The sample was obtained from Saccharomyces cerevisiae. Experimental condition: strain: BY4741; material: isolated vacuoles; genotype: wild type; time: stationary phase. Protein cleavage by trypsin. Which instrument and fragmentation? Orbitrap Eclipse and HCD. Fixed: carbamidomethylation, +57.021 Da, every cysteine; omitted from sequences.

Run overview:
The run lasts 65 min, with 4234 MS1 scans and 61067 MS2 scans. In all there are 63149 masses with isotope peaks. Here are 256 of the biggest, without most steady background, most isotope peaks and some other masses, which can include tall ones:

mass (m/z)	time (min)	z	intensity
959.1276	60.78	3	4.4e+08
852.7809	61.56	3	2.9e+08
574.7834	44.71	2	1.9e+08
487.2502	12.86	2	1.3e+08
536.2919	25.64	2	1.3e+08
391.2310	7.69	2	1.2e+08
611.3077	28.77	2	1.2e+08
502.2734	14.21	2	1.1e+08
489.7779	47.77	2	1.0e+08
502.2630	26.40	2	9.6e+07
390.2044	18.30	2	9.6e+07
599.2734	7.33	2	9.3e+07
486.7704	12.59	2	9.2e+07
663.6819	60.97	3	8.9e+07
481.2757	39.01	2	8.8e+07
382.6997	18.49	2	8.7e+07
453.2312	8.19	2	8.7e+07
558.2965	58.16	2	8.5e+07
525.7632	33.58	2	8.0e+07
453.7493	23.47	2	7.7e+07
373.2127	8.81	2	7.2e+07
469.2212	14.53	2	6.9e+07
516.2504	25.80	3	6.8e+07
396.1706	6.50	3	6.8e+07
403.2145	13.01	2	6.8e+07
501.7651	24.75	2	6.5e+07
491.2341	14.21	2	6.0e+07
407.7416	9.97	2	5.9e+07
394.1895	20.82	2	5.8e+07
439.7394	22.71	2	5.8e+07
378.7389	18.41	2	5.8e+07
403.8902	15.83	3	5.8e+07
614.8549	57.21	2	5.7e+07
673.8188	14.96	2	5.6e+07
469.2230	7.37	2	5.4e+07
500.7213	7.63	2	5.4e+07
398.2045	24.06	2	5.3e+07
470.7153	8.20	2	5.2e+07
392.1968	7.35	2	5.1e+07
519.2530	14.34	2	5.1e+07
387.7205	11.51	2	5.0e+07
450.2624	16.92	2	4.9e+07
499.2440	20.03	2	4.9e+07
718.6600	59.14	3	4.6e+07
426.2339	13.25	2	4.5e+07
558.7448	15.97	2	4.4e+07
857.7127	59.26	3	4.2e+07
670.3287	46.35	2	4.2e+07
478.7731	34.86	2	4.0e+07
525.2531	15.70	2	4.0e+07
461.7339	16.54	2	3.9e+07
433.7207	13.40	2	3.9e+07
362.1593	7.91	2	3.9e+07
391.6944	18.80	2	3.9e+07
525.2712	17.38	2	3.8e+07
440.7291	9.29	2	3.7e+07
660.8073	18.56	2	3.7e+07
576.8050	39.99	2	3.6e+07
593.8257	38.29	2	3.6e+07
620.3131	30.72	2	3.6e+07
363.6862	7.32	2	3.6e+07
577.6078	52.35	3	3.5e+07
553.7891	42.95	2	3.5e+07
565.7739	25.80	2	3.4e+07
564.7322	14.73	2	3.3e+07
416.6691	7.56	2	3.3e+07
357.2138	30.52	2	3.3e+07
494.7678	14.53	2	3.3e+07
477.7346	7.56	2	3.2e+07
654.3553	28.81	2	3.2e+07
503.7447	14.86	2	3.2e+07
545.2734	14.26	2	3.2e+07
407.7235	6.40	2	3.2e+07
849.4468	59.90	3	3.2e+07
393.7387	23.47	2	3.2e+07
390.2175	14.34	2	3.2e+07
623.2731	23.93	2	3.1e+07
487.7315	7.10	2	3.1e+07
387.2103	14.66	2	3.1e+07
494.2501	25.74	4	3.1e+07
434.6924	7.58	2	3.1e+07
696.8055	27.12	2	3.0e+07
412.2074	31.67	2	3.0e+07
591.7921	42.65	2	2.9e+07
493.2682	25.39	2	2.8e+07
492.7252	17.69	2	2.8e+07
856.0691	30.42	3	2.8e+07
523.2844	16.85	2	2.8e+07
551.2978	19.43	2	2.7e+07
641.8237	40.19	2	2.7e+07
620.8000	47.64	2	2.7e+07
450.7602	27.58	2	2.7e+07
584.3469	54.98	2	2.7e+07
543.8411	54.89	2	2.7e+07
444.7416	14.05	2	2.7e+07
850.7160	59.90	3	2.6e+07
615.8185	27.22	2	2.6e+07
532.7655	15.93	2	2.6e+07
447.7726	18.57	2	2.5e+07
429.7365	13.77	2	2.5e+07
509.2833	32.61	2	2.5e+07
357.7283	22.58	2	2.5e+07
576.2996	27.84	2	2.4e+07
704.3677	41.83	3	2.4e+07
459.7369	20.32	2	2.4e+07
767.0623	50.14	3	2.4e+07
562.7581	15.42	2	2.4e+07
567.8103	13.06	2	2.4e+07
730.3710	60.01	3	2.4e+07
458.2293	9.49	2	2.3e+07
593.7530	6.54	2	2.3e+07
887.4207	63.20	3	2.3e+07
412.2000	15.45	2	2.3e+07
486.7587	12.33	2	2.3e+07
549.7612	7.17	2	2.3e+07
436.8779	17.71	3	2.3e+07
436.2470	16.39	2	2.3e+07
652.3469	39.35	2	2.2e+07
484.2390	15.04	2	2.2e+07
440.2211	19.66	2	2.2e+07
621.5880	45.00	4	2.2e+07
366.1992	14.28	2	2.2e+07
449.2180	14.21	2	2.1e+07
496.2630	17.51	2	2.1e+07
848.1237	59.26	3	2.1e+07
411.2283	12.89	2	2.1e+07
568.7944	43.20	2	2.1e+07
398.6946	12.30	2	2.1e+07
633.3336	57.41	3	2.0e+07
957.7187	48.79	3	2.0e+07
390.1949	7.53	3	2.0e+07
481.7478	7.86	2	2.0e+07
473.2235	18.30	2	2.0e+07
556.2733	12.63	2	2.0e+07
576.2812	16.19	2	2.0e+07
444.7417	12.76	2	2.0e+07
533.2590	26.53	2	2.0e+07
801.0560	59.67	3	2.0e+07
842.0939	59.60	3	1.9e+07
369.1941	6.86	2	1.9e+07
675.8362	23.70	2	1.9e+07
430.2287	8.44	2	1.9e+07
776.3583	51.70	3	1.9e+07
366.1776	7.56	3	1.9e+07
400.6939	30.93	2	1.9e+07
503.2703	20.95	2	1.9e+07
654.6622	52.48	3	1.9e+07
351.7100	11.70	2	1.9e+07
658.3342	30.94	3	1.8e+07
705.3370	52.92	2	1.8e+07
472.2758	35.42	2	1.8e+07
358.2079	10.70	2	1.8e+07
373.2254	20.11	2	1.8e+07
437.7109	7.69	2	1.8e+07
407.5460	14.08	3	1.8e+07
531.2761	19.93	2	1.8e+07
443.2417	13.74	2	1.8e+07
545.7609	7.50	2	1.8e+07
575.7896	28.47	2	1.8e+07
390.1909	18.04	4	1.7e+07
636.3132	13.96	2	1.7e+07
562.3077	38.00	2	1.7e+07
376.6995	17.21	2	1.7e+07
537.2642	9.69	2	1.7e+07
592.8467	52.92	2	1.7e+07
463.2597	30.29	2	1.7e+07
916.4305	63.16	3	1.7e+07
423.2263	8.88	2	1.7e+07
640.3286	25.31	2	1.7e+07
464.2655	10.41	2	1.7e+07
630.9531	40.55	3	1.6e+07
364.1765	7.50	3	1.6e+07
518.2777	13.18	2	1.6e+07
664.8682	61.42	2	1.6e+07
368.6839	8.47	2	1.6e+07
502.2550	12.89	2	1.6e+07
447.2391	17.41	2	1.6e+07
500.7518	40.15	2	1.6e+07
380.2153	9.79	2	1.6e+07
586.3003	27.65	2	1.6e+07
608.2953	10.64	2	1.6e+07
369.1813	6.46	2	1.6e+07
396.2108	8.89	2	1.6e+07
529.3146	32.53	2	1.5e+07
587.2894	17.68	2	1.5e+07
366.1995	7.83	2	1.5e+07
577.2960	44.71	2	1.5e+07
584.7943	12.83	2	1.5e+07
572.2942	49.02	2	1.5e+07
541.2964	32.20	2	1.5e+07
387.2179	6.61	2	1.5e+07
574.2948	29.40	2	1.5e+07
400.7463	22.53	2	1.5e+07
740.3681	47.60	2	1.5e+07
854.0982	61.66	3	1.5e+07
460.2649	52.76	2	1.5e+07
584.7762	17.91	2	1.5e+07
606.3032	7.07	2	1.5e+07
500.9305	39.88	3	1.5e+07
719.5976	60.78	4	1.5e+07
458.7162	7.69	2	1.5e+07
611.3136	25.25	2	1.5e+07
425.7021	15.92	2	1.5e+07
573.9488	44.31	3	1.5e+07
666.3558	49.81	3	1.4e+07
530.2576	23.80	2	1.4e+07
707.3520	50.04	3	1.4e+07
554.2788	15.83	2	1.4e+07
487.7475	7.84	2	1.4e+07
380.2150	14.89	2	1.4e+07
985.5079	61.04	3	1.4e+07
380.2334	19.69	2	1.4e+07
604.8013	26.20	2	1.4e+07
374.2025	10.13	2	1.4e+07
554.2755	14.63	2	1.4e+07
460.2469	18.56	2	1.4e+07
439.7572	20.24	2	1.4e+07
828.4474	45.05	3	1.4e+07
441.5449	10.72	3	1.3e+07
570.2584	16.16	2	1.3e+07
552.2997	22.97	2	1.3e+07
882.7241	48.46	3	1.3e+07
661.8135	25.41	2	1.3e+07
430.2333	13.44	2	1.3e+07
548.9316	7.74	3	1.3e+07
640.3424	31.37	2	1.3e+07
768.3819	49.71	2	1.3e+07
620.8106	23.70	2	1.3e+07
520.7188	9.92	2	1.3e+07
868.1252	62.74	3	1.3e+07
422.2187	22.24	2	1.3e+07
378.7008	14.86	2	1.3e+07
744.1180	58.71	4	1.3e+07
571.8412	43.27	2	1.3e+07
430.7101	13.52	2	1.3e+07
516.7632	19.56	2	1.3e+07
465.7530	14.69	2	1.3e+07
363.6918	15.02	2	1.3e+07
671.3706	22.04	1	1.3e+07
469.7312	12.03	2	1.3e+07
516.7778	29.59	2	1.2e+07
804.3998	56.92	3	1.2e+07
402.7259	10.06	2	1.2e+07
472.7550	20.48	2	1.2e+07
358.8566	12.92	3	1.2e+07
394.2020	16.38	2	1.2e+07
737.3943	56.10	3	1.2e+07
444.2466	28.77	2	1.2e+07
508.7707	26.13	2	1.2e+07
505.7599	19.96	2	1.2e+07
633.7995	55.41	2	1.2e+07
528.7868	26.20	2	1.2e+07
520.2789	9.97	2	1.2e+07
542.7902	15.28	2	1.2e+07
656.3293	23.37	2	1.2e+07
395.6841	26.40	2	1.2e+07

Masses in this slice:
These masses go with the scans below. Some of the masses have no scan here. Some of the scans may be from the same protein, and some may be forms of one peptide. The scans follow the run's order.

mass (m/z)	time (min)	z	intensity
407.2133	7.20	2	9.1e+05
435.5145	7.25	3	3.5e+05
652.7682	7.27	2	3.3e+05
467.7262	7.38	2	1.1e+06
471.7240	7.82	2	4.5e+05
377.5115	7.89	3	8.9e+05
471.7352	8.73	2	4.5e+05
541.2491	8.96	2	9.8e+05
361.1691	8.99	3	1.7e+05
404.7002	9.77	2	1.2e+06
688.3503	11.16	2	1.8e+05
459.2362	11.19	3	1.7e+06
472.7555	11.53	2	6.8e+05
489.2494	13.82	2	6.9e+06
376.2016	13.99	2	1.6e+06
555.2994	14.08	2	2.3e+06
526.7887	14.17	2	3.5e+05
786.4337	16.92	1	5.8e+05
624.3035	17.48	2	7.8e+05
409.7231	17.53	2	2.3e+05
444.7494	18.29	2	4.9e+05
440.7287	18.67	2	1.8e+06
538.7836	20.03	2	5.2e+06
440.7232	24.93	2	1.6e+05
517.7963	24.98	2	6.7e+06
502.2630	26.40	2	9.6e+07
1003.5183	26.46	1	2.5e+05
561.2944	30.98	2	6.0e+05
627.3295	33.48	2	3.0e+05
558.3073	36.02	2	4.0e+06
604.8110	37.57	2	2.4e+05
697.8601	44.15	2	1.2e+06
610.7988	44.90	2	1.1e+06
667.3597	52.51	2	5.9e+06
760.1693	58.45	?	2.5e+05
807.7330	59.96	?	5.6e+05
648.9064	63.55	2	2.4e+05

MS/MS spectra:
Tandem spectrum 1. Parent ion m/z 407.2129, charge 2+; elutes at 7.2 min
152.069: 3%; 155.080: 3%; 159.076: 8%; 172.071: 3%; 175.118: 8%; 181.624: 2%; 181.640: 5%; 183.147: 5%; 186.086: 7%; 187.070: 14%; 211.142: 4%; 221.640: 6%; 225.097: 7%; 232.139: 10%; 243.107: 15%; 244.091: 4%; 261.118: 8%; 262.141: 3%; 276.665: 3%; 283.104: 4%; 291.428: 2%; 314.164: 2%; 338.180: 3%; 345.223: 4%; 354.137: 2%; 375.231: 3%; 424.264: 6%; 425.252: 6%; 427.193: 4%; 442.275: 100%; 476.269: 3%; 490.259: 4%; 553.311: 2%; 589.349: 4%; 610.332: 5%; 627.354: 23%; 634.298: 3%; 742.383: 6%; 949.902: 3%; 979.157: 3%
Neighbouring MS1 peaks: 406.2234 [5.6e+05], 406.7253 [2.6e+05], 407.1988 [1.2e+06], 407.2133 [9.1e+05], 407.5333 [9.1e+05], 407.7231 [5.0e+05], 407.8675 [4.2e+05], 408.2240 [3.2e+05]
Ranking:
1. ADGQPIGR 99%
Protein: Peptidyl-prolyl cis-trans isomerase (CPR1, P14832)
Labelled peaks: 159.076 [a2], 175.118 [y1], 183.147 [internal-PI-CO], 186.086 [internal-GQ], 187.070 [b2], 211.142 [internal-PI], 221.640 [y4^2+], 232.139 [y2], 244.091 [b3], 345.223 [y3], 354.137 [b4-H2O], 424.264 [y4-H2O], 425.252 [y4-NH3], 442.275 [y4], 553.311 [y5-NH3], 610.332 [y6-NH3], 627.354 [y6], 742.383 [y7]

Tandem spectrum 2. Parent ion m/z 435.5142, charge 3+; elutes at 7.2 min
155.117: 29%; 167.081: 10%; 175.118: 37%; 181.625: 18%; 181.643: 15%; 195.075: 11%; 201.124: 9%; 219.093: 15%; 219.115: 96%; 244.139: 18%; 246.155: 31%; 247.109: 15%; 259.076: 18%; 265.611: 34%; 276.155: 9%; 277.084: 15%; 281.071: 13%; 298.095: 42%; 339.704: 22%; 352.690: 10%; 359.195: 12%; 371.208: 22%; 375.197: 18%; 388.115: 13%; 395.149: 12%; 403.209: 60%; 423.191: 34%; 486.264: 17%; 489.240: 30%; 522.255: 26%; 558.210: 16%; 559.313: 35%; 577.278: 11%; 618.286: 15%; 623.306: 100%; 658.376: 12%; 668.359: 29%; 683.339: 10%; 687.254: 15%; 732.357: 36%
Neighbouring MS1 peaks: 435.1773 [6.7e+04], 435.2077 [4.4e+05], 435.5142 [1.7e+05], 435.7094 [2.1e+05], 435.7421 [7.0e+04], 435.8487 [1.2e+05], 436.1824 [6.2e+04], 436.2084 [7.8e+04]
Ranking:
1. CHPYEENEAR 99%
Protein: Protein SNA2 (SNA2, P56508)
Labelled peaks: 175.118 [y1], 246.155 [y2], 298.095 [b2], 375.197 [y3], 395.149 [b3], 489.240 [y4], 558.210 [b4], 618.286 [y5], 687.254 [b5]

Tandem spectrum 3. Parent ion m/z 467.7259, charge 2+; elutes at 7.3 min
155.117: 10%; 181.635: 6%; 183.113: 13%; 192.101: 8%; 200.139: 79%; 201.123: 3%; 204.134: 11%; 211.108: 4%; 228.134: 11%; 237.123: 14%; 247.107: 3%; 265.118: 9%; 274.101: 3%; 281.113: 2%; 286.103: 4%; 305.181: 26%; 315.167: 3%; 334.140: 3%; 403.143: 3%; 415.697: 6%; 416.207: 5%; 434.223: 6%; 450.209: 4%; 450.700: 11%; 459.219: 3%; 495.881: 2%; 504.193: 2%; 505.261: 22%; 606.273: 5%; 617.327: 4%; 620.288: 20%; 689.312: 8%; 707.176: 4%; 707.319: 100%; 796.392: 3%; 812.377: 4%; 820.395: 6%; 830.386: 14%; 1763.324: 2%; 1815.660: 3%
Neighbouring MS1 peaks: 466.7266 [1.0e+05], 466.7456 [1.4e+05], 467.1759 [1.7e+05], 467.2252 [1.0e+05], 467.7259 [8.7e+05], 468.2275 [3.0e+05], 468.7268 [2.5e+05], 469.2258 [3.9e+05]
Ranking:
1. NLSDAETGK 99%
Protein: Aminopeptidase Y (APE3, P37302)
Labelled peaks: 183.113 [internal-LS-H2O], 200.139 [a2], 201.123 [internal-LS], 204.134 [y2], 211.108 [b2-NH3], 228.134 [b2], 274.101 [internal-SDA], 305.181 [y3], 315.167 [b3], 403.143 [internal-SDAE], 434.223 [y4], 505.261 [y5], 620.288 [y6], 689.312 [y7-H2O], 707.319 [y7], 820.395 [y8]

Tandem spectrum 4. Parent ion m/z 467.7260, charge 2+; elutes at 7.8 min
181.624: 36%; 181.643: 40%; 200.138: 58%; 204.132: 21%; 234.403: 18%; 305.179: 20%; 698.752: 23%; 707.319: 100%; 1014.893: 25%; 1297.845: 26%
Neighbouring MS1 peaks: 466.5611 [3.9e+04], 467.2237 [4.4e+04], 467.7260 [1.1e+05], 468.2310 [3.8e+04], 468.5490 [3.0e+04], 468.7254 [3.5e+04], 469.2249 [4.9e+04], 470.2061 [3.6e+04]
Same precursor as scan 3 and at about the same time. Shared peaks include scan 3's y2, y3 and y7.
Ranking:
1. NLSDAETGK 80%
Protein: Aminopeptidase Y (APE3, P37302), if the peptide is right
Labelled peaks: 200.138 [a2], 204.132 [y2], 305.179 [y3], 707.319 [y7]

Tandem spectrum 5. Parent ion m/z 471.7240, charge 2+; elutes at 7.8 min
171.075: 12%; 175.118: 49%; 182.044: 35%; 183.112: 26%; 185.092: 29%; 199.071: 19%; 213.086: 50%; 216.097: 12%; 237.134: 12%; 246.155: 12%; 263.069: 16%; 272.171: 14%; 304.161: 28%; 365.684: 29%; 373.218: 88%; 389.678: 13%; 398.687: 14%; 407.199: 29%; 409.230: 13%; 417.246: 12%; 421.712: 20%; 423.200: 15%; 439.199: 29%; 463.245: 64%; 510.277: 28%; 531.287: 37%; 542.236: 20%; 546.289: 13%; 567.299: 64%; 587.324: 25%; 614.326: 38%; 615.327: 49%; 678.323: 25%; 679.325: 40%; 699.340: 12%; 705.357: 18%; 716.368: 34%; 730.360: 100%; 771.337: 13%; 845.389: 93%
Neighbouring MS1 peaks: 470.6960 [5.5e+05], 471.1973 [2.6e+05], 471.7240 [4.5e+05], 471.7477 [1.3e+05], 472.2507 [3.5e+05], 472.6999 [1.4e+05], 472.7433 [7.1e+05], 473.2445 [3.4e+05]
Ranking:
1. PDYGHPTR 99%
Protein: Aminopeptidase Y (APE3, P37302)
Labelled peaks: 175.118 [y1], 185.092 [a2], 213.086 [b2], 365.684 [y6^2+], 373.218 [y3], 423.200 [y7^2+], 510.277 [y4], 567.299 [y5], 730.360 [y6], 845.389 [y7]

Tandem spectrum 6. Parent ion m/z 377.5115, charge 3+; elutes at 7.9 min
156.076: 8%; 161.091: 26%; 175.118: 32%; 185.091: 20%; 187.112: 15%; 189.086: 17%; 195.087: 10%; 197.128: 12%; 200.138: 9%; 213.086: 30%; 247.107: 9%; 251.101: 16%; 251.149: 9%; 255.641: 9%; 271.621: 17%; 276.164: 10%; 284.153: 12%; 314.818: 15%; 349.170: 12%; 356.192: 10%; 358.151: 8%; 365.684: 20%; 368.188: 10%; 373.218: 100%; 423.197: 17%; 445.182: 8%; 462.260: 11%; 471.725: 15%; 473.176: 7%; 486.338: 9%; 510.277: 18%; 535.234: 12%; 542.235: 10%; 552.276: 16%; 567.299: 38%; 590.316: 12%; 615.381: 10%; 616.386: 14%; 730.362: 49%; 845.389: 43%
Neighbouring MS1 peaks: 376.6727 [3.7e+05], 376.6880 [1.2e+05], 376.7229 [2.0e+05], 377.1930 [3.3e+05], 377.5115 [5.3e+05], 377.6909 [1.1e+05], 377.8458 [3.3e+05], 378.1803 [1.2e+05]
Relative to scan 5, this peptide measures about 188.08 Da heavier. Shared peaks include scan 5's y1, y3, y4, y5, y6, y6^2+, y7 and y7^2+.
Ranking:
1. STPDYGHPTR 99%
Protein: Aminopeptidase Y (APE3, P37302)
Labelled peaks: 161.091 [a2], 175.118 [y1], 185.091 [internal-PD-CO], 187.112 [y3^2+], 189.086 [b2], 195.087 [internal-GH], 213.086 [internal-PD], 255.641 [y4^2+], 276.164 [y2], 284.153 [y5^2+], 314.818 [y8^3+], 356.192 [y3-NH3], 358.151 [internal-YGH], 365.684 [y6^2+], 373.218 [y3], 423.197 [y7^2+], 471.725 [y8^2+], 473.176 [internal-DYGH], 510.277 [y4], 567.299 [y5], 730.362 [y6], 845.389 [y7]

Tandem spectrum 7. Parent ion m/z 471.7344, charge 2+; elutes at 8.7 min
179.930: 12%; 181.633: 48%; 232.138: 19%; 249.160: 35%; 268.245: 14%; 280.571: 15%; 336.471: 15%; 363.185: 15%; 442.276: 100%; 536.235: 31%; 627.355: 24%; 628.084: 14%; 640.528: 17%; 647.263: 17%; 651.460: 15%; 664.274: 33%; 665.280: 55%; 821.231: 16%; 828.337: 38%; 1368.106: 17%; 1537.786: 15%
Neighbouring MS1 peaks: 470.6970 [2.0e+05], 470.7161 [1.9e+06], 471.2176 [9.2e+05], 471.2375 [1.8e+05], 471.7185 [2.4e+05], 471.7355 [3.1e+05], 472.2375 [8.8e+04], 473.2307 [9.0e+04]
Relative to scan 1, the neutral mass is about 129.04 Da heavier. Recurring here: that scan's y2, y4 and y6.
Ranking:
1. EADGQPIGR 70%
Protein: Peptidyl-prolyl cis-trans isomerase (CPR1, P14832), if the peptide is right
Labelled peaks: 232.138 [y2], 363.185 [y7-NH3^2+], 442.276 [y4], 627.355 [y6]

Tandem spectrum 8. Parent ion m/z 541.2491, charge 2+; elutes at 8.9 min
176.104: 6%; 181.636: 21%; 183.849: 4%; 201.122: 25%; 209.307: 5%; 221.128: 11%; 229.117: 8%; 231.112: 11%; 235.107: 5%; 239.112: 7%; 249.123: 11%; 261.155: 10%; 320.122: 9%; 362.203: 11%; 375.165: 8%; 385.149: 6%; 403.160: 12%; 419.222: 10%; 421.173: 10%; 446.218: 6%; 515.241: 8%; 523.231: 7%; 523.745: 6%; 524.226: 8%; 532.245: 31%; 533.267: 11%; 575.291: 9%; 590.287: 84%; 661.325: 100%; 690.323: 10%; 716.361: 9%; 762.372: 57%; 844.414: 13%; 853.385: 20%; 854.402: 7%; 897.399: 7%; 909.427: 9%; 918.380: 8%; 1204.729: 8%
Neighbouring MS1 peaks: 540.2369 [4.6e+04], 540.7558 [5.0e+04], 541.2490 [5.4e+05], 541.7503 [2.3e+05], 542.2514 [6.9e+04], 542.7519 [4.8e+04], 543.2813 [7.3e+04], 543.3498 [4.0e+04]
Ranking:
1. GDFTAGNGTGGK 99%
Protein: Peptidyl-prolyl cis-trans isomerase (CPR1, P14832)
Labelled peaks: 221.128 [internal-FT-CO], 231.112 [internal-FT-H2O], 249.123 [internal-FT], 261.155 [y3], 320.122 [b3], 362.203 [y4], 403.160 [b4-H2O], 419.222 [y5], 421.173 [b4], 446.218 [y10-H2O^2+], 532.245 [parent-H2O^2+], 533.267 [y6], 590.287 [y7], 661.325 [y8], 762.372 [y9]

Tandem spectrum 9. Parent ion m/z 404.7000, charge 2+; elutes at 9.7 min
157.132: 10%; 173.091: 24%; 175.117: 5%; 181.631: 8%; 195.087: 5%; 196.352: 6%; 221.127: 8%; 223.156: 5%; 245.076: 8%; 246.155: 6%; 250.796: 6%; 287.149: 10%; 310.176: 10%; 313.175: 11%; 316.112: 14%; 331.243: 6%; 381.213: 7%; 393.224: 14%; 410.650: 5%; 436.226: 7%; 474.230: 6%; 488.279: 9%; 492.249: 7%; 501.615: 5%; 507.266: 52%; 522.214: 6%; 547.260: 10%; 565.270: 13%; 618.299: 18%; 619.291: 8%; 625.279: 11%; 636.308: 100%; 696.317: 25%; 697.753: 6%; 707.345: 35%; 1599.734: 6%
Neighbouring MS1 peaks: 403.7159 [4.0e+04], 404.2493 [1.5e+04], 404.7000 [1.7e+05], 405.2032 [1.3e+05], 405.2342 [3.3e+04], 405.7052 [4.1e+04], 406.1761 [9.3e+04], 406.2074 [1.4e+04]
Ranking:
1. TAENFRA 99%
Protein: Peptidyl-prolyl cis-trans isomerase (CPR1, P14832) (or a close relative)
Labelled peaks: 173.091 [b2], 246.155 [y2], 393.224 [y3], 507.266 [y4], 547.260 [internal-ENFR], 618.299 [y5-H2O], 636.308 [y5], 707.345 [y6]

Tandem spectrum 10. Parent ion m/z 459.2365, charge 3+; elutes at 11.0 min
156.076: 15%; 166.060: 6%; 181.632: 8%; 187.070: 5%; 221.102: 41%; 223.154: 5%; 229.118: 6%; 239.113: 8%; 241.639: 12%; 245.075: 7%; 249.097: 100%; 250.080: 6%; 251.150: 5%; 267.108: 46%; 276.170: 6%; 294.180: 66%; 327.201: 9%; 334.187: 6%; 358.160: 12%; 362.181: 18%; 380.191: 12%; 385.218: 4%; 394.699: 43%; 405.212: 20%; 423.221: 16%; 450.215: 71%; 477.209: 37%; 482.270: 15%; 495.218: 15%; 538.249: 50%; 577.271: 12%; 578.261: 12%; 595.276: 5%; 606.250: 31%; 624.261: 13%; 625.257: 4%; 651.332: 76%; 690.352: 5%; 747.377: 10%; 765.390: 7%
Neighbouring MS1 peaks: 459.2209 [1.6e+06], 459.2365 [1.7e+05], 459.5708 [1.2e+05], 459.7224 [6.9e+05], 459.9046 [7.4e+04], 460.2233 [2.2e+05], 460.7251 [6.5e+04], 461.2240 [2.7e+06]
Ranking:
1. EGLHGTLGEPTKH 90%
Protein: Aminopeptidase Y (APE3, P37302)
Labelled peaks: 156.076 [y1], 187.070 [b2], 241.639 [y4^2+], 385.218 [y3], 482.270 [y4], 577.271 [b6-H2O], 595.276 [b6], 690.352 [b7-H2O], 747.377 [b8-H2O], 765.390 [b8]

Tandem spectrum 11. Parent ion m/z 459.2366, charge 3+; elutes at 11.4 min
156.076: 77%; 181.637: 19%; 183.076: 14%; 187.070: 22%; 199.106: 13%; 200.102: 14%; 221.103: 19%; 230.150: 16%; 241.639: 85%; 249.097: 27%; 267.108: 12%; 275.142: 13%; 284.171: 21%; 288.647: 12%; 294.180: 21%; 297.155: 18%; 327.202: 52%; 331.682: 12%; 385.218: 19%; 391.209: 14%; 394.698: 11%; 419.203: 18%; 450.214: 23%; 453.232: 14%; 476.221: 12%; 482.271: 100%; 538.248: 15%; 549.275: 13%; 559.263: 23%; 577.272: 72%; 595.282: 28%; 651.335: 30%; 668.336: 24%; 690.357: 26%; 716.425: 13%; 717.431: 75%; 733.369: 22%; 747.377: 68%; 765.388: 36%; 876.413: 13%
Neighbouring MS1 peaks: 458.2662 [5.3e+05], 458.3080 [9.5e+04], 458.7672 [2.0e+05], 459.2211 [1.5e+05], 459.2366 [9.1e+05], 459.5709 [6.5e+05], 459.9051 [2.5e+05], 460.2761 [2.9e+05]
Same precursor as scan 10 and at about the same time. Recurring here: scan 10's b2, b6, b8, y1, y3, y4 and y4^2+.
Ranking:
1. EGLHGTLGEPTKH 99%
Protein: Aminopeptidase Y (APE3, P37302)
Labelled peaks: 156.076 [y1], 187.070 [b2], 199.106 [internal-PT], 230.150 [internal-TK], 241.639 [y4^2+], 284.171 [y2], 297.155 [y5-H2O^2+], 327.202 [internal-PTK], 385.218 [y3], 391.209 [y7^2+], 419.203 [b4-H2O], 453.232 [parent-H2O^3+], 476.221 [b5-H2O], 482.271 [y4], 577.272 [b6-H2O], 595.282 [b6], 668.336 [y6], 690.357 [b7-H2O], 747.377 [b8-H2O], 765.388 [b8], 876.413 [b9-H2O]

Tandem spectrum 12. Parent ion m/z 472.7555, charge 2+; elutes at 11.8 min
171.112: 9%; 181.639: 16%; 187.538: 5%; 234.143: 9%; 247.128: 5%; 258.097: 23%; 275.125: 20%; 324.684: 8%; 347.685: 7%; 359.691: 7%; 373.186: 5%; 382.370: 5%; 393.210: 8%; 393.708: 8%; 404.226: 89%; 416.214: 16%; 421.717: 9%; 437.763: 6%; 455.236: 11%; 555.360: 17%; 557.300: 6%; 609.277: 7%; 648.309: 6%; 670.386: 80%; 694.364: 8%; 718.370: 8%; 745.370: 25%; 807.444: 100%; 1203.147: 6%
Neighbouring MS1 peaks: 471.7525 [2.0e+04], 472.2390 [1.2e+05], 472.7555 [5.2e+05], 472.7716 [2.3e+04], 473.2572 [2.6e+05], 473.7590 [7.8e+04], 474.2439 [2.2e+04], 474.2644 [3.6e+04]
Ranking:
1. HHDRPGLL 75%
Protein: Peptidyl-prolyl cis-trans isomerase (CPR1, P14832), if the peptide is right
Labelled peaks: 171.112 [internal-GL], 247.128 [a2], 275.125 [b2], 404.226 [y7^2+], 555.360 [y5], 670.386 [y6], 807.444 [y7]

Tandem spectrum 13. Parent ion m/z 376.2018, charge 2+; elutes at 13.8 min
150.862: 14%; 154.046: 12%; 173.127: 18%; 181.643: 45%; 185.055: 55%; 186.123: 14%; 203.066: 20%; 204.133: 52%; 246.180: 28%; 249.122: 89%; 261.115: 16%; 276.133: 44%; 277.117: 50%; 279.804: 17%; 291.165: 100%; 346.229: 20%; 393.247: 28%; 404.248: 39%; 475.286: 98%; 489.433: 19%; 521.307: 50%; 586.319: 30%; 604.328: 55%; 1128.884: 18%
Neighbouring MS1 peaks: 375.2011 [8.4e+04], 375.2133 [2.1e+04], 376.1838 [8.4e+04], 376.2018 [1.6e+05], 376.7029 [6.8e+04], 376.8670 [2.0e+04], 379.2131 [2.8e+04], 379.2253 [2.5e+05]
Ranking:
1. FEALSGK 99%
Protein: Aminopeptidase Y (APE3, P37302)
Labelled peaks: 186.123 [y2-H2O], 204.133 [y2], 249.122 [a2], 277.117 [b2], 291.165 [y3], 404.248 [y4], 475.286 [y5], 586.319 [y6-H2O], 604.328 [y6]

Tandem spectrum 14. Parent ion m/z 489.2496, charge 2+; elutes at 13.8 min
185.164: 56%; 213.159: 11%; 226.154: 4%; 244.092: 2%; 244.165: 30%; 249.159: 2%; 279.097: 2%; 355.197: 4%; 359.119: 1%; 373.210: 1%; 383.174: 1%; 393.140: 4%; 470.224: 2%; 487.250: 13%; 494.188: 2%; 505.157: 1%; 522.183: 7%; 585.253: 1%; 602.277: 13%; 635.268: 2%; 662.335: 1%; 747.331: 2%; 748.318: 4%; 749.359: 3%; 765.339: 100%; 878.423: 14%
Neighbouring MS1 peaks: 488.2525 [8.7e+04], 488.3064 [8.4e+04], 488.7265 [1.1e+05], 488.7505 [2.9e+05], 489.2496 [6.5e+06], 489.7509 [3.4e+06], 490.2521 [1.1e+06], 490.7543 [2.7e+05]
Ranking:
1. VIYDNEPK 99%
Protein: Aminopeptidase Y (APE3, P37302)
Labelled peaks: 185.164 [a2], 213.159 [b2], 226.154 [y2-H2O], 244.092 [internal-NE], 244.165 [y2], 279.097 [internal-YD], 355.197 [y3-H2O], 359.119 [internal-DNE], 373.210 [y3], 383.174 [y6^2+], 393.140 [internal-YDN], 470.224 [y4-NH3], 487.250 [y4], 522.183 [internal-YDNE], 585.253 [y5-NH3], 602.277 [y5], 747.331 [y6-H2O], 748.318 [y6-NH3], 765.339 [y6], 878.423 [y7]

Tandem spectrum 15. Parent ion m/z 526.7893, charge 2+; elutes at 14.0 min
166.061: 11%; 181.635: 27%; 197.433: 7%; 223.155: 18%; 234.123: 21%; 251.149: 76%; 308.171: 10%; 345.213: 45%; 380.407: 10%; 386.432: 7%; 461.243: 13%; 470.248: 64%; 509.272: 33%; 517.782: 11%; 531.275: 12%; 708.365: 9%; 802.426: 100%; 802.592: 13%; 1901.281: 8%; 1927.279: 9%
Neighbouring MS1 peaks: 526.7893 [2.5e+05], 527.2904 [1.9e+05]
Ranking:
1. LHGTLGEPTK 99%
Protein: Aminopeptidase Y (APE3, P37302)
Labelled peaks: 223.155 [a2], 251.149 [b2], 308.171 [b3], 345.213 [y3], 461.243 [y9-H2O^2+], 470.248 [y9^2+], 517.782 [parent-H2O^2+], 531.275 [y5], 708.365 [b7], 802.426 [y8]

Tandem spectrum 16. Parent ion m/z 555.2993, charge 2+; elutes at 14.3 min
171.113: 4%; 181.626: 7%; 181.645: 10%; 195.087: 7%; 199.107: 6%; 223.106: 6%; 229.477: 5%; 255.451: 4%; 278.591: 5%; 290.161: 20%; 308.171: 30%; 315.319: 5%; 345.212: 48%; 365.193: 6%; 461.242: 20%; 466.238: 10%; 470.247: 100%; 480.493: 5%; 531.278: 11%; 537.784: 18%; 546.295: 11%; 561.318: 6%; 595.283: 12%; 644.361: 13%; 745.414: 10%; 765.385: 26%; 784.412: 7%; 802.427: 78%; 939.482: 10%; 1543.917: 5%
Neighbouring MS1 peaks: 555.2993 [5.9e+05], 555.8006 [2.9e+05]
Relative to scan 15, this peptide measures about 57.02 Da heavier. Recurring here: scan 15's y3, y5, y8 and y9^2+. Moved by the same mass: scan 15's b2 to 308.171 (b3 here), b3 to 365.193 (b4 here), b7 to 765.385 (b8 here).
Ranking:
1. GLHGTLGEPTK 99%
Protein: Aminopeptidase Y (APE3, P37302)
Labelled peaks: 171.113 [b2], 195.087 [internal-HG], 199.107 [internal-PT], 290.161 [b6^2+], 308.171 [b3], 345.212 [y3], 365.193 [b4], 461.242 [y9-H2O^2+], 466.238 [b5], 470.247 [y9^2+], 531.278 [y5], 546.295 [parent-H2O^2+], 561.318 [b6-H2O], 644.361 [y6], 745.414 [y7], 765.385 [b8], 784.412 [y8-H2O], 802.427 [y8], 939.482 [y9]

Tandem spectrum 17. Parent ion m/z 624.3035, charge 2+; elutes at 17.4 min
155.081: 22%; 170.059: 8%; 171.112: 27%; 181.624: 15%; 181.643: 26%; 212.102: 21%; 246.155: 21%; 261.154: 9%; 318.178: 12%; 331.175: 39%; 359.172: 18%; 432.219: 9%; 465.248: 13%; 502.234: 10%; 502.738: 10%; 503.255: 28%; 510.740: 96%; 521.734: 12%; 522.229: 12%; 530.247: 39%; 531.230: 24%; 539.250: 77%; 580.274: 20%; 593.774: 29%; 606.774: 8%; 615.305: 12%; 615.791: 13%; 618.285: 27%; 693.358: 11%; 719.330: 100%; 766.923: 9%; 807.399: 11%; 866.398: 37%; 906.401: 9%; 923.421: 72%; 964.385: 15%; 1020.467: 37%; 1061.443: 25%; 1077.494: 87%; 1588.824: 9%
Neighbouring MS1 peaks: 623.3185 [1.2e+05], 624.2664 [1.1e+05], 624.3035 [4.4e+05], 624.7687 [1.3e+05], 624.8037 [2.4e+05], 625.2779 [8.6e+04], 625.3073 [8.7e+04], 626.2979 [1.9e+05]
Ranking:
1. AVGPGFTDANGNK 99%
Protein: 10 kDa heat shock protein, mitochondrial (HSP10, P38910)
Labelled peaks: 155.081 [internal-GP], 171.112 [b2], 212.102 [internal-GPG], 261.154 [y2], 318.178 [y3], 359.172 [internal-GPGF], 432.219 [y4], 503.255 [y5], 510.740 [y10^2+], 530.247 [y11-H2O^2+], 539.250 [y11^2+], 580.274 [y12-NH3^2+], 615.791 [parent-NH3^2+], 618.285 [y6], 719.330 [y7], 866.398 [y8], 906.401 [y9-NH3], 923.421 [y9], 1020.467 [y10], 1077.494 [y11]

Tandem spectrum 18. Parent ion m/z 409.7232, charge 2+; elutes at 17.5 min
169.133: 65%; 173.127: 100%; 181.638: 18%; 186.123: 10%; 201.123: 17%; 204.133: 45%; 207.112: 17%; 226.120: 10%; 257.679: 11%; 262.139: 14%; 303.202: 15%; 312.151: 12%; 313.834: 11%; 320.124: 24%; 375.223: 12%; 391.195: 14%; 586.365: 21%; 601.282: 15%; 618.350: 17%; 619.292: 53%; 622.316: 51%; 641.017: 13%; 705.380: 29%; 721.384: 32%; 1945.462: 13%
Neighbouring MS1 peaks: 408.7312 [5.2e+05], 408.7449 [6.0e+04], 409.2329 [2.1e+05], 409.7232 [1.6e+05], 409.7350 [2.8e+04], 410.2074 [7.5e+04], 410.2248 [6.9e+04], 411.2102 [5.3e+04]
Ranking:
1. PVDGFVGK 99%
Protein: Aminopeptidase Y (APE3, P37302)
Labelled peaks: 169.133 [a2], 186.123 [y2-H2O], 204.133 [y2], 303.202 [y3], 312.151 [b3], 320.124 [internal-DGF], 622.316 [y6], 721.384 [y7]

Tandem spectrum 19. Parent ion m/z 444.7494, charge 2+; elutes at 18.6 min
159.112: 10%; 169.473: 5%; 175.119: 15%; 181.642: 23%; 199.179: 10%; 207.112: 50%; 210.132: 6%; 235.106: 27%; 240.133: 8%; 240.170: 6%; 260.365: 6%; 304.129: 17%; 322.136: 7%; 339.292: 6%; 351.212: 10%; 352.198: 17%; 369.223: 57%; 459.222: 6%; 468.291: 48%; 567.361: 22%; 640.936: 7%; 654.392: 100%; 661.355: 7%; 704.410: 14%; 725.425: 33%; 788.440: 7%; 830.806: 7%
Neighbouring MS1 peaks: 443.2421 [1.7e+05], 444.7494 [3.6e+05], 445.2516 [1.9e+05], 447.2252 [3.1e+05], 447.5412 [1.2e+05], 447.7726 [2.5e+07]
Ranking:
1. YASVVPPR 99%
Protein: Aminopeptidase Y (APE3, P37302)
Labelled peaks: 175.119 [y1], 207.112 [a2], 235.106 [b2], 304.129 [b3-H2O], 322.136 [b3], 351.212 [y3-H2O], 352.198 [y3-NH3], 369.223 [y3], 468.291 [y4], 567.361 [y5], 654.392 [y6], 725.425 [y7]

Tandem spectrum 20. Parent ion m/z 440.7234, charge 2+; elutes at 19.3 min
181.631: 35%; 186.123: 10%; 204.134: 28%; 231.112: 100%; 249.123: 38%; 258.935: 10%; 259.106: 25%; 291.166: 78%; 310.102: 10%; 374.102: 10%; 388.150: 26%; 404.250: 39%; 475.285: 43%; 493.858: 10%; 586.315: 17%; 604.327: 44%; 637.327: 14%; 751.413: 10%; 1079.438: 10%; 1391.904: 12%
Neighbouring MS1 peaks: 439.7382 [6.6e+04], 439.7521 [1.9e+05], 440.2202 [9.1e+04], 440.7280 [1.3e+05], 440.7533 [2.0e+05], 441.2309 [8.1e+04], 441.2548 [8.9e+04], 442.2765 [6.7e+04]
Against scan 13, the neutral mass is about 129.04 Da heavier. The peaks in common include that scan's y2, y3, y4, y5 and y6.
Ranking:
1. EFEALSGK 99%
Protein: Aminopeptidase Y (APE3, P37302)
Labelled peaks: 186.123 [y2-H2O], 204.134 [y2], 249.123 [a2], 259.106 [b2-H2O], 291.166 [y3], 388.150 [b3-H2O], 404.250 [y4], 475.285 [y5], 586.315 [y6-H2O], 604.327 [y6]

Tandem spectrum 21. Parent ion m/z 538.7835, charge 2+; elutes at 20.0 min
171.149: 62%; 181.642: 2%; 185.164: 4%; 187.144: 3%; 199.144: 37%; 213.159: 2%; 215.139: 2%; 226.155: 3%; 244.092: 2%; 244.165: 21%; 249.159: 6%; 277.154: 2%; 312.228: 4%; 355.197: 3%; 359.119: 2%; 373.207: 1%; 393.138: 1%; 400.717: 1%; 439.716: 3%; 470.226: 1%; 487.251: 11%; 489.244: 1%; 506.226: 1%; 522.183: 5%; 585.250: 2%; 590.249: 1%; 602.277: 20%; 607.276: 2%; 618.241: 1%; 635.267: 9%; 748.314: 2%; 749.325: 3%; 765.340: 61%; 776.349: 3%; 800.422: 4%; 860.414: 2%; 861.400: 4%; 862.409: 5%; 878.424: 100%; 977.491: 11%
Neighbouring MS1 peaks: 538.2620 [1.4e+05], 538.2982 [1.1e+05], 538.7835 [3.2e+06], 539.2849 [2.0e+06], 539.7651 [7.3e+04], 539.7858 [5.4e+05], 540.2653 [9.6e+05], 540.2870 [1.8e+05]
Compared with scan 14, the neutral mass is about 99.07 Da heavier. Shared peaks include that scan's y2, y3, y4, y5, y6 and y7. Moved by the same mass: that scan's b2 to 312.228 (b3 here).
Ranking:
1. VVIYDNEPK 99%
Protein: Aminopeptidase Y (APE3, P37302)
Labelled peaks: 171.149 [a2], 185.164 [internal-VI-CO], 199.144 [b2], 213.159 [internal-VI], 226.155 [y2-H2O], 244.092 [internal-NE], 244.165 [y2], 249.159 [internal-IY-CO], 277.154 [internal-IY], 312.228 [b3], 355.197 [y3-H2O], 359.119 [internal-DNE], 373.207 [y3], 393.138 [internal-YDN], 439.716 [y7^2+], 470.226 [y4-NH3], 487.251 [y4], 506.226 [internal-IYDN], 522.183 [internal-YDNE], 585.250 [y5-NH3], 602.277 [y5], 748.314 [y6-NH3], 765.340 [y6], 860.414 [y7-H2O], 861.400 [y7-NH3], 878.424 [y7], 977.491 [y8]

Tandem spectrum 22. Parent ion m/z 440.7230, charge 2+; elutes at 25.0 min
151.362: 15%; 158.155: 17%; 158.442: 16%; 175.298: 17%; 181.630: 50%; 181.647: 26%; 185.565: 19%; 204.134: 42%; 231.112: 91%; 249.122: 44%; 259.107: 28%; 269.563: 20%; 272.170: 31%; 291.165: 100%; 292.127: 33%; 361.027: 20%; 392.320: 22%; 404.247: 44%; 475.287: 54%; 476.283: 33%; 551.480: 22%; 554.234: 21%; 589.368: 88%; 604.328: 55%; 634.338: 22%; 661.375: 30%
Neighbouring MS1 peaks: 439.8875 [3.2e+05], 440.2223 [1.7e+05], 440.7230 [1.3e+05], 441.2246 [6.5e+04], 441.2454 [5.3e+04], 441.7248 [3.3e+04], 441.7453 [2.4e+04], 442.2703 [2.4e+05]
The same precursor as scan 20, but 6 min later. The peaks in common include scan 20's y2, y3, y4, y5 and y6.
Ranking:
1. EFEALSGK 99%
Protein: Aminopeptidase Y (APE3, P37302)
Labelled peaks: 204.134 [y2], 249.122 [a2], 259.107 [b2-H2O], 291.165 [y3], 404.247 [y4], 475.287 [y5], 604.328 [y6]

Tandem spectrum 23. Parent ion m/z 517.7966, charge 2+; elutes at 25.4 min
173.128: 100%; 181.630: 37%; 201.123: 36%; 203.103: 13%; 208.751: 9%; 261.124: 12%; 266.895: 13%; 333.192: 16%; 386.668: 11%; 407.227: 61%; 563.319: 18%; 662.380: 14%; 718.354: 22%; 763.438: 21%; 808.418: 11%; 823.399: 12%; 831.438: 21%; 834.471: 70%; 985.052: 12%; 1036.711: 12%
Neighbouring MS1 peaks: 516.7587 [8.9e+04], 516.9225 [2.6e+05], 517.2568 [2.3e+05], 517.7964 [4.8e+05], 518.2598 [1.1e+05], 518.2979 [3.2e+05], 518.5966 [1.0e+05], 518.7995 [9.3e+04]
Ranking:
1. TVATVGVPYK 99%
Protein: Aminopeptidase Y (APE3, P37302)
Labelled peaks: 173.128 [a2], 201.123 [b2], 261.124 [internal-PY], 407.227 [y3], 563.319 [y5], 662.380 [y6], 763.438 [y7], 834.471 [y8]

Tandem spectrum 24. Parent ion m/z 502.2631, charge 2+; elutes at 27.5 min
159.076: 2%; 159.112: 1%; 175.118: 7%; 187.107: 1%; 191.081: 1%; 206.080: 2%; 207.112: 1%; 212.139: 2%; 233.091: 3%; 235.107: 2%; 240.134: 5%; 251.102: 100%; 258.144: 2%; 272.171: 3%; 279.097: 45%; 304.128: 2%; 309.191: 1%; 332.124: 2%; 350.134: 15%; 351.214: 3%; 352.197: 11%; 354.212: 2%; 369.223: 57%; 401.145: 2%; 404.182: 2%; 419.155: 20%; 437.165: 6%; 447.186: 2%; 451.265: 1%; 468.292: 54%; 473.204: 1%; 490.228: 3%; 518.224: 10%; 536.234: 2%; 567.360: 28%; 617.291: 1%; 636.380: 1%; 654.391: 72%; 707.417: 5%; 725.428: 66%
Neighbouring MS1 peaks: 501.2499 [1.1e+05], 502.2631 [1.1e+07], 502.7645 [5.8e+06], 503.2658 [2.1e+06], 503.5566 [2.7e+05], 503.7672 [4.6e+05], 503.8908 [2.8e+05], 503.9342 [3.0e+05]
Against scan 19, this peptide measures about 115.03 Da heavier. Recurring here: scan 19's y1, y3, y4, y5, y6 and y7. Moved by the same mass: scan 19's b2 to 350.134 (b3 here), b3 to 437.165 (b4 here).
Ranking:
1. DYASVVPPR 99%
Protein: Aminopeptidase Y (APE3, P37302)
Labelled peaks: 159.076 [internal-AS], 159.112 [internal-SV-CO], 175.118 [y1], 187.107 [internal-SV], 207.112 [internal-YA-CO], 235.107 [internal-YA], 240.134 [internal-ASV-H2O], 251.102 [a2], 258.144 [internal-ASV], 272.171 [y2], 279.097 [b2], 332.124 [b3-H2O], 350.134 [b3], 351.214 [y3-H2O], 352.197 [y3-NH3], 354.212 [y7-H2O^2+], 369.223 [y3], 419.155 [b4-H2O], 437.165 [b4], 451.265 [y4-NH3], 468.292 [y4], 518.224 [b5-H2O], 536.234 [b5], 567.360 [y5], 617.291 [b6-H2O], 636.380 [y6-H2O], 654.391 [y6], 707.417 [y7-H2O], 725.428 [y7]

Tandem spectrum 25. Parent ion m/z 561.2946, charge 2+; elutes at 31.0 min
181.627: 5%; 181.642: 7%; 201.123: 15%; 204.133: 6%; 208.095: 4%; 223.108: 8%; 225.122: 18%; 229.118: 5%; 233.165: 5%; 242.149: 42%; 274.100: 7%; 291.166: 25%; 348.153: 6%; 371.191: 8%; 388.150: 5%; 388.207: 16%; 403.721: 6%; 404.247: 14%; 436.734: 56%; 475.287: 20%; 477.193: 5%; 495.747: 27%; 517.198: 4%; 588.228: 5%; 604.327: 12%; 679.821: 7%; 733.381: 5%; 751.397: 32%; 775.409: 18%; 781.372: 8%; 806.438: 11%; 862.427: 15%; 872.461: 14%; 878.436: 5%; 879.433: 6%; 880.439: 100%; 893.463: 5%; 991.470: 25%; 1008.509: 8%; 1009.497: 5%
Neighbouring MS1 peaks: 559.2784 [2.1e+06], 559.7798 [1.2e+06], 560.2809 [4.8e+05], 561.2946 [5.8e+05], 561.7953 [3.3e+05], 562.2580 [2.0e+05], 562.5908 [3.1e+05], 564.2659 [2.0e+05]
Compared with scan 20, this peptide measures about 241.14 Da heavier. Shared peaks include scan 20's y2, y3, y4, y5 and y6.
Ranking:
1. LQEFEALSGK 99%
Protein: Aminopeptidase Y (APE3, P37302)
Labelled peaks: 201.123 [internal-LS], 204.133 [y2], 225.122 [b2-NH3], 242.149 [b2], 291.166 [y3], 348.153 [internal-FEA], 371.191 [b3], 404.247 [y4], 475.287 [y5], 477.193 [internal-EFEA], 495.747 [y9-H2O^2+], 604.327 [y6], 733.381 [y7-H2O], 751.397 [y7], 862.427 [y8-H2O], 880.439 [y8], 991.470 [y9-NH3]

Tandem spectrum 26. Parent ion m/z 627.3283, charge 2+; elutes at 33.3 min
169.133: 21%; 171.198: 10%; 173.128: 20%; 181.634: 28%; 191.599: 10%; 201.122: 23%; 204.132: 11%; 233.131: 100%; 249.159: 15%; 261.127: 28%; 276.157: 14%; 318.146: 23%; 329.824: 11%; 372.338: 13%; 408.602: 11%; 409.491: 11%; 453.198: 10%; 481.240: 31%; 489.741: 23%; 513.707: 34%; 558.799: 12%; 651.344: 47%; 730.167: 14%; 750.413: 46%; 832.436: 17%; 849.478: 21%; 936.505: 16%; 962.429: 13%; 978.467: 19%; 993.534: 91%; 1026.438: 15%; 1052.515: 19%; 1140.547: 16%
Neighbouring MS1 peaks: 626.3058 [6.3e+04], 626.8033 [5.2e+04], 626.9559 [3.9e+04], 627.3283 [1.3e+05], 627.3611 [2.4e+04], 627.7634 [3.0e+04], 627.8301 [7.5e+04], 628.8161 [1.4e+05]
Ranking:
1. M(ox)IGSVVGIYNGK 99%
Protein: Small ribosomal subunit protein uS19 (RPS15, Q01855)
Labelled peaks: 204.132 [y2], 233.131 [a2], 261.127 [b2], 318.146 [b3], 481.240 [y4], 651.344 [y6], 750.413 [y7], 849.478 [y8], 936.505 [y9], 993.534 [y10]

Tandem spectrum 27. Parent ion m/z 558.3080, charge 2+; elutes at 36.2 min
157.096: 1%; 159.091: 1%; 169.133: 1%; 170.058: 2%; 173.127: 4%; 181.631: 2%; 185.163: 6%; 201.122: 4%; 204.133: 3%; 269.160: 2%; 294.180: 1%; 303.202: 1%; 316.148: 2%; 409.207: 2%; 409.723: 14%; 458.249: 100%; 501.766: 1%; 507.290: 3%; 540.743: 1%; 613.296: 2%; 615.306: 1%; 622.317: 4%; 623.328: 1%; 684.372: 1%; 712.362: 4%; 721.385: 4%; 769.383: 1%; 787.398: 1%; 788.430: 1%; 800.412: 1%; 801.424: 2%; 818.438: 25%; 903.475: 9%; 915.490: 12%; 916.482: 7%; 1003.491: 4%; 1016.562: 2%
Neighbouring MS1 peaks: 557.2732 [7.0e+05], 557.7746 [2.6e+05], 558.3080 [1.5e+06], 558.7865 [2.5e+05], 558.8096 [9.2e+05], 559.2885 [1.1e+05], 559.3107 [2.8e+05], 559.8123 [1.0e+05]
Compared with scan 18, the neutral mass is about 297.17 Da heavier. Shared peaks include scan 18's y2, y3, y6 and y7.
Ranking:
1. LSPPVDGFVGK 99%
Protein: Aminopeptidase Y (APE3, P37302)
Labelled peaks: 157.096 [internal-VG], 173.127 [a2], 201.122 [b2], 204.133 [y2], 294.180 [internal-PPV], 303.202 [y3], 409.207 [internal-PPVD], 409.723 [y8^2+], 458.249 [y9^2+], 501.766 [y10^2+], 507.290 [y5], 613.296 [internal-PPVDGF], 622.317 [y6], 721.385 [y7], 818.438 [y8], 915.490 [y9]

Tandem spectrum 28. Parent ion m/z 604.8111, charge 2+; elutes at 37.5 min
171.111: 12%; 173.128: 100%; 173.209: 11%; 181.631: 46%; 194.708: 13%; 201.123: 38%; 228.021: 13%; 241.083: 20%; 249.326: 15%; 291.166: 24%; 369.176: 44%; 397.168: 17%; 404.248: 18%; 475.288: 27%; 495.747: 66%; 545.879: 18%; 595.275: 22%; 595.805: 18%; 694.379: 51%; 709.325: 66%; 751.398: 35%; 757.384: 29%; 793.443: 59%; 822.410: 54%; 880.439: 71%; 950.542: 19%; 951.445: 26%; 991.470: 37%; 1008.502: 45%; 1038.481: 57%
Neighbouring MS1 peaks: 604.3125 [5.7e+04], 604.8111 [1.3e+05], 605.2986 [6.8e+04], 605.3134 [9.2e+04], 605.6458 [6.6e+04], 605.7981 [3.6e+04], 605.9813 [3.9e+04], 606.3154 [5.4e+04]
Compared with scan 25, this peptide measures about 87.03 Da heavier. Shared peaks include that scan's y3, y4, y5, y7 and y8.
Ranking:
1. SLQEFEALSGK 99%
Protein: Aminopeptidase Y (APE3, P37302)
Labelled peaks: 173.128 [a2], 201.123 [b2], 291.166 [y3], 404.248 [y4], 475.288 [y5], 495.747 [y9-H2O^2+], 595.805 [parent-H2O^2+], 751.398 [y7], 880.439 [y8], 991.470 [y9-NH3], 1008.502 [y9]

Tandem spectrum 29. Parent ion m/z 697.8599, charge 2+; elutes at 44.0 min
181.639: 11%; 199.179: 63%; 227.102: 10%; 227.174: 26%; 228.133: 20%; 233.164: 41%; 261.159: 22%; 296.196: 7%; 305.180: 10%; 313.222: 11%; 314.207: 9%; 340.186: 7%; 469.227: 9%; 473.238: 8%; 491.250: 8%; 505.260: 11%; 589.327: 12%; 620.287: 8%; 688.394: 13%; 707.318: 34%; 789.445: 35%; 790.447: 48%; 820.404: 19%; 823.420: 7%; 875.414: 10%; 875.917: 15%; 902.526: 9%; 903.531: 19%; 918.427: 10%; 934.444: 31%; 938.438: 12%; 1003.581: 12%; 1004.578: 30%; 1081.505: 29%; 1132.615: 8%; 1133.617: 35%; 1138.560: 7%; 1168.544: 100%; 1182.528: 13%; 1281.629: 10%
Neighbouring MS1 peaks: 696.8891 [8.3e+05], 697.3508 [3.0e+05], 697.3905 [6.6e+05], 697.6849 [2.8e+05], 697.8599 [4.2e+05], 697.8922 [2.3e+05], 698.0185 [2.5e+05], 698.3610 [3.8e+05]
Against scan 3, the neutral mass is about 460.27 Da heavier. Recurring here: scan 3's y3, y5, y6, y7 and y8. Moved by the same mass: scan 3's b2 to 688.394 (b6 here).
Ranking:
1. IISFNLSDAETGK 99%
Protein: Aminopeptidase Y (APE3, P37302)
Labelled peaks: 199.179 [a2], 227.174 [b2], 228.133 [internal-NL], 296.196 [b3-H2O], 305.180 [y3], 314.207 [b3], 505.260 [y5], 620.287 [y6], 688.394 [b6], 707.318 [y7], 820.404 [y8], 934.444 [y9], 1081.505 [y10], 1168.544 [y11], 1281.629 [y12]
Looks chimeric with: LFETITVNSGAIK [z=2] - 261.159 [b2], 491.250 [b4], 589.327 [y6], 789.445 [y8], 902.526 [y9], 1003.581 [y10], 1132.615 [y11]

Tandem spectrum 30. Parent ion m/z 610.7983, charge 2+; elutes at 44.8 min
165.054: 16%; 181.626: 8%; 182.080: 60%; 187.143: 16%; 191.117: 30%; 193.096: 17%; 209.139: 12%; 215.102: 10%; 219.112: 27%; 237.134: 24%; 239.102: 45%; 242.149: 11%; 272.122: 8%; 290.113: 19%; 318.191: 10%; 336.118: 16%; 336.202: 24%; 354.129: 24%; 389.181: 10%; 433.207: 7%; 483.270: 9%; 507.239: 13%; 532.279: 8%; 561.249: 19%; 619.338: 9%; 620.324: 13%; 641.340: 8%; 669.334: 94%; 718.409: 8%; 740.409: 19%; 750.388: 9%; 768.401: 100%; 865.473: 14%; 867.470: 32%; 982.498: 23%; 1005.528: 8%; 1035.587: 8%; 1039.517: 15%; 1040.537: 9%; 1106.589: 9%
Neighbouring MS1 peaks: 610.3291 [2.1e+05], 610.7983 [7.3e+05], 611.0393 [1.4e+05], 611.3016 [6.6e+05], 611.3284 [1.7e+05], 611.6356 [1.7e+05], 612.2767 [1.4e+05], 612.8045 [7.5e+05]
Ranking:
1. HVVFGEVVDGY 99%
Protein: Peptidyl-prolyl cis-trans isomerase (CPR1, P14832)
Labelled peaks: 182.080 [y1], 209.139 [a2], 215.102 [internal-VD], 237.134 [b2], 239.102 [y2], 272.122 [internal-VDG], 318.191 [b3-H2O], 336.118 [y3-H2O], 336.202 [b3], 354.129 [y3], 433.207 [internal-VFGE], 483.270 [b4], 641.340 [a6], 669.334 [b6], 740.409 [a7], 750.388 [b7-H2O], 768.401 [b7], 867.470 [b8], 982.498 [b9], 1039.517 [b10]

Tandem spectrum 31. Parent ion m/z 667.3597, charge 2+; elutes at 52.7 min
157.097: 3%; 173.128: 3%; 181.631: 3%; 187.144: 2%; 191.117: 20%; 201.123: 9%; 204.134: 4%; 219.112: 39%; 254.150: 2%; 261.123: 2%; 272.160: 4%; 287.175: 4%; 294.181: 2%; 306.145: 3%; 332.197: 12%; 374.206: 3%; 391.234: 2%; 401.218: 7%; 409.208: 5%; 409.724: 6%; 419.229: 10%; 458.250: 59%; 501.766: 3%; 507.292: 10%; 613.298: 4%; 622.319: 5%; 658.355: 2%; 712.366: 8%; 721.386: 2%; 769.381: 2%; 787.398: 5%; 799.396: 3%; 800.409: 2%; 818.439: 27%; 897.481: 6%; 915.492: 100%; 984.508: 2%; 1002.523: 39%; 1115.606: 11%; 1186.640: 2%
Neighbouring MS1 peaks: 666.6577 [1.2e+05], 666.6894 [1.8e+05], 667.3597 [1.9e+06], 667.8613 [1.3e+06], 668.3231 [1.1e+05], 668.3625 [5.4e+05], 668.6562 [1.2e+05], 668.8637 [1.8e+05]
Against scan 27, this peptide measures about 218.10 Da heavier. Recurring here: that scan's y5, y6, y7, y8, y8^2+, y9, y9^2+ and y10^2+. Moved by the same mass: that scan's b2 to 419.229 (b4 here).
Ranking:
1. FALSPPVDGFVGK 99%
Protein: Aminopeptidase Y (APE3, P37302)
Labelled peaks: 157.097 [internal-VG], 173.128 [internal-LS-CO], 191.117 [a2], 201.123 [internal-LS], 204.134 [y2], 219.112 [b2], 254.150 [internal-ALS-H2O], 272.160 [internal-ALS], 294.181 [internal-PPV], 332.197 [b3], 391.234 [a4], 401.218 [b4-H2O], 409.208 [internal-PPVD], 409.724 [y8^2+], 419.229 [b4], 458.250 [y9^2+], 501.766 [y10^2+], 507.292 [y5], 613.298 [internal-PPVDGF], 622.319 [y6], 658.355 [parent-H2O^2+], 721.386 [y7], 818.439 [y8], 897.481 [y9-H2O], 915.492 [y9], 984.508 [y10-H2O], 1002.523 [y10], 1115.606 [y11], 1186.640 [y12]

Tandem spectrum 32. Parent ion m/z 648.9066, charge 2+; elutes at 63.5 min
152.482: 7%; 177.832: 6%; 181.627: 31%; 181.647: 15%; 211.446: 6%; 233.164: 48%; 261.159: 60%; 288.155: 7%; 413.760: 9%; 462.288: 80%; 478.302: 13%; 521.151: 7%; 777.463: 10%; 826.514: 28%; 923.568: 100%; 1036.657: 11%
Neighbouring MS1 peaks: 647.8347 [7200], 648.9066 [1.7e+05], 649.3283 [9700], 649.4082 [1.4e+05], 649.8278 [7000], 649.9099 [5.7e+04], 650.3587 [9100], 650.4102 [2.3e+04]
Ranking:
1. IFIPPLAVWLK 80%
Protein: Protein SNA2 (SNA2, P56508), if the peptide is right
Labelled peaks: 233.164 [a2], 261.159 [b2], 413.760 [y7^2+], 462.288 [y8^2+], 478.302 [internal-PPLAV], 826.514 [y7], 923.568 [y8], 1036.657 [y9]

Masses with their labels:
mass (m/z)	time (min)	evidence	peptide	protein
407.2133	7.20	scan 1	ADGQPIGR	CPR1
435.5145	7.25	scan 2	CHPYEENEAR	SNA2
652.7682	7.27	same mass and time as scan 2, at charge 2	CHPYEENEAR	SNA2
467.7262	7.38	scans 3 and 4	NLSDAETGK	APE3
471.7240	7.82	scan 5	PDYGHPTR	APE3
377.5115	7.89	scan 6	STPDYGHPTR	APE3
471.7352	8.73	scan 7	EADGQPIGR (uncertain)	CPR1, if the peptide is right
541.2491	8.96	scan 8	GDFTAGNGTGGK	CPR1
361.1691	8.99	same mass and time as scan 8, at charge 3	GDFTAGNGTGGK	CPR1
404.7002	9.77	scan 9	TAENFRA	CPR1 (or a close relative)
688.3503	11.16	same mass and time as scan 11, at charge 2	EGLHGTLGEPTKH	APE3
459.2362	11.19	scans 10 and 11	EGLHGTLGEPTKH	APE3
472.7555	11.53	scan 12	HHDRPGLL (uncertain)	CPR1, if the peptide is right
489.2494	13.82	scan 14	VIYDNEPK	APE3
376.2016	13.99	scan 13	FEALSGK	APE3
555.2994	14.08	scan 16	GLHGTLGEPTK	APE3
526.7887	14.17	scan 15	LHGTLGEPTK	APE3
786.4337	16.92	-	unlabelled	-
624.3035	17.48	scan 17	AVGPGFTDANGNK	HSP10
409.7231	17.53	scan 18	PVDGFVGK	APE3
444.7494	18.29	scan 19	YASVVPPR	APE3
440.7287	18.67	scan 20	EFEALSGK	APE3
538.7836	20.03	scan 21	VVIYDNEPK	APE3
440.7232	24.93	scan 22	EFEALSGK	APE3
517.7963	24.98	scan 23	TVATVGVPYK	APE3
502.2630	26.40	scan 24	DYASVVPPR	APE3
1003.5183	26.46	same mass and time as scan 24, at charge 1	DYASVVPPR	APE3
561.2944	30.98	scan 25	LQEFEALSGK	APE3
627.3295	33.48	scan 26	M(ox)IGSVVGIYNGK	RPS15
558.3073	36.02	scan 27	LSPPVDGFVGK	APE3
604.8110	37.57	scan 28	SLQEFEALSGK	APE3
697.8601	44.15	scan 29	IISFNLSDAETGK	APE3
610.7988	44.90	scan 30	HVVFGEVVDGY	CPR1
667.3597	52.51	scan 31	FALSPPVDGFVGK	APE3
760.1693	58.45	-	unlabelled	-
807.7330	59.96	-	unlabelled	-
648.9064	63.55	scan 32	IFIPPLAVWLK (uncertain)	SNA2, if the peptide is right

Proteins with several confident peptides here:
- Scans 1, 8, 9 and 30: 4 peptides of Peptidyl-prolyl cis-trans isomerase (CPR1, P14832). These scans cover residues 10-17, 30-36, 63-74 and 124-134 of its 162 residues. 1 of the peptides could also come from a close relative. Scans 7 and 12 may belong here too.
- Scans 3, 5, 6, 10, 11, 13, 14, 15, 16, 18, 19, 20, 21, 22, 23, 24, 25, 27, 28, 29 and 31: 19 peptides of Aminopeptidase Y (APE3, P37302). These scans cover residues 98-107, 135-158, 166-178, 191-199, 230-238 and 241-263 of its 537 residues. Scan 4 may belong here too.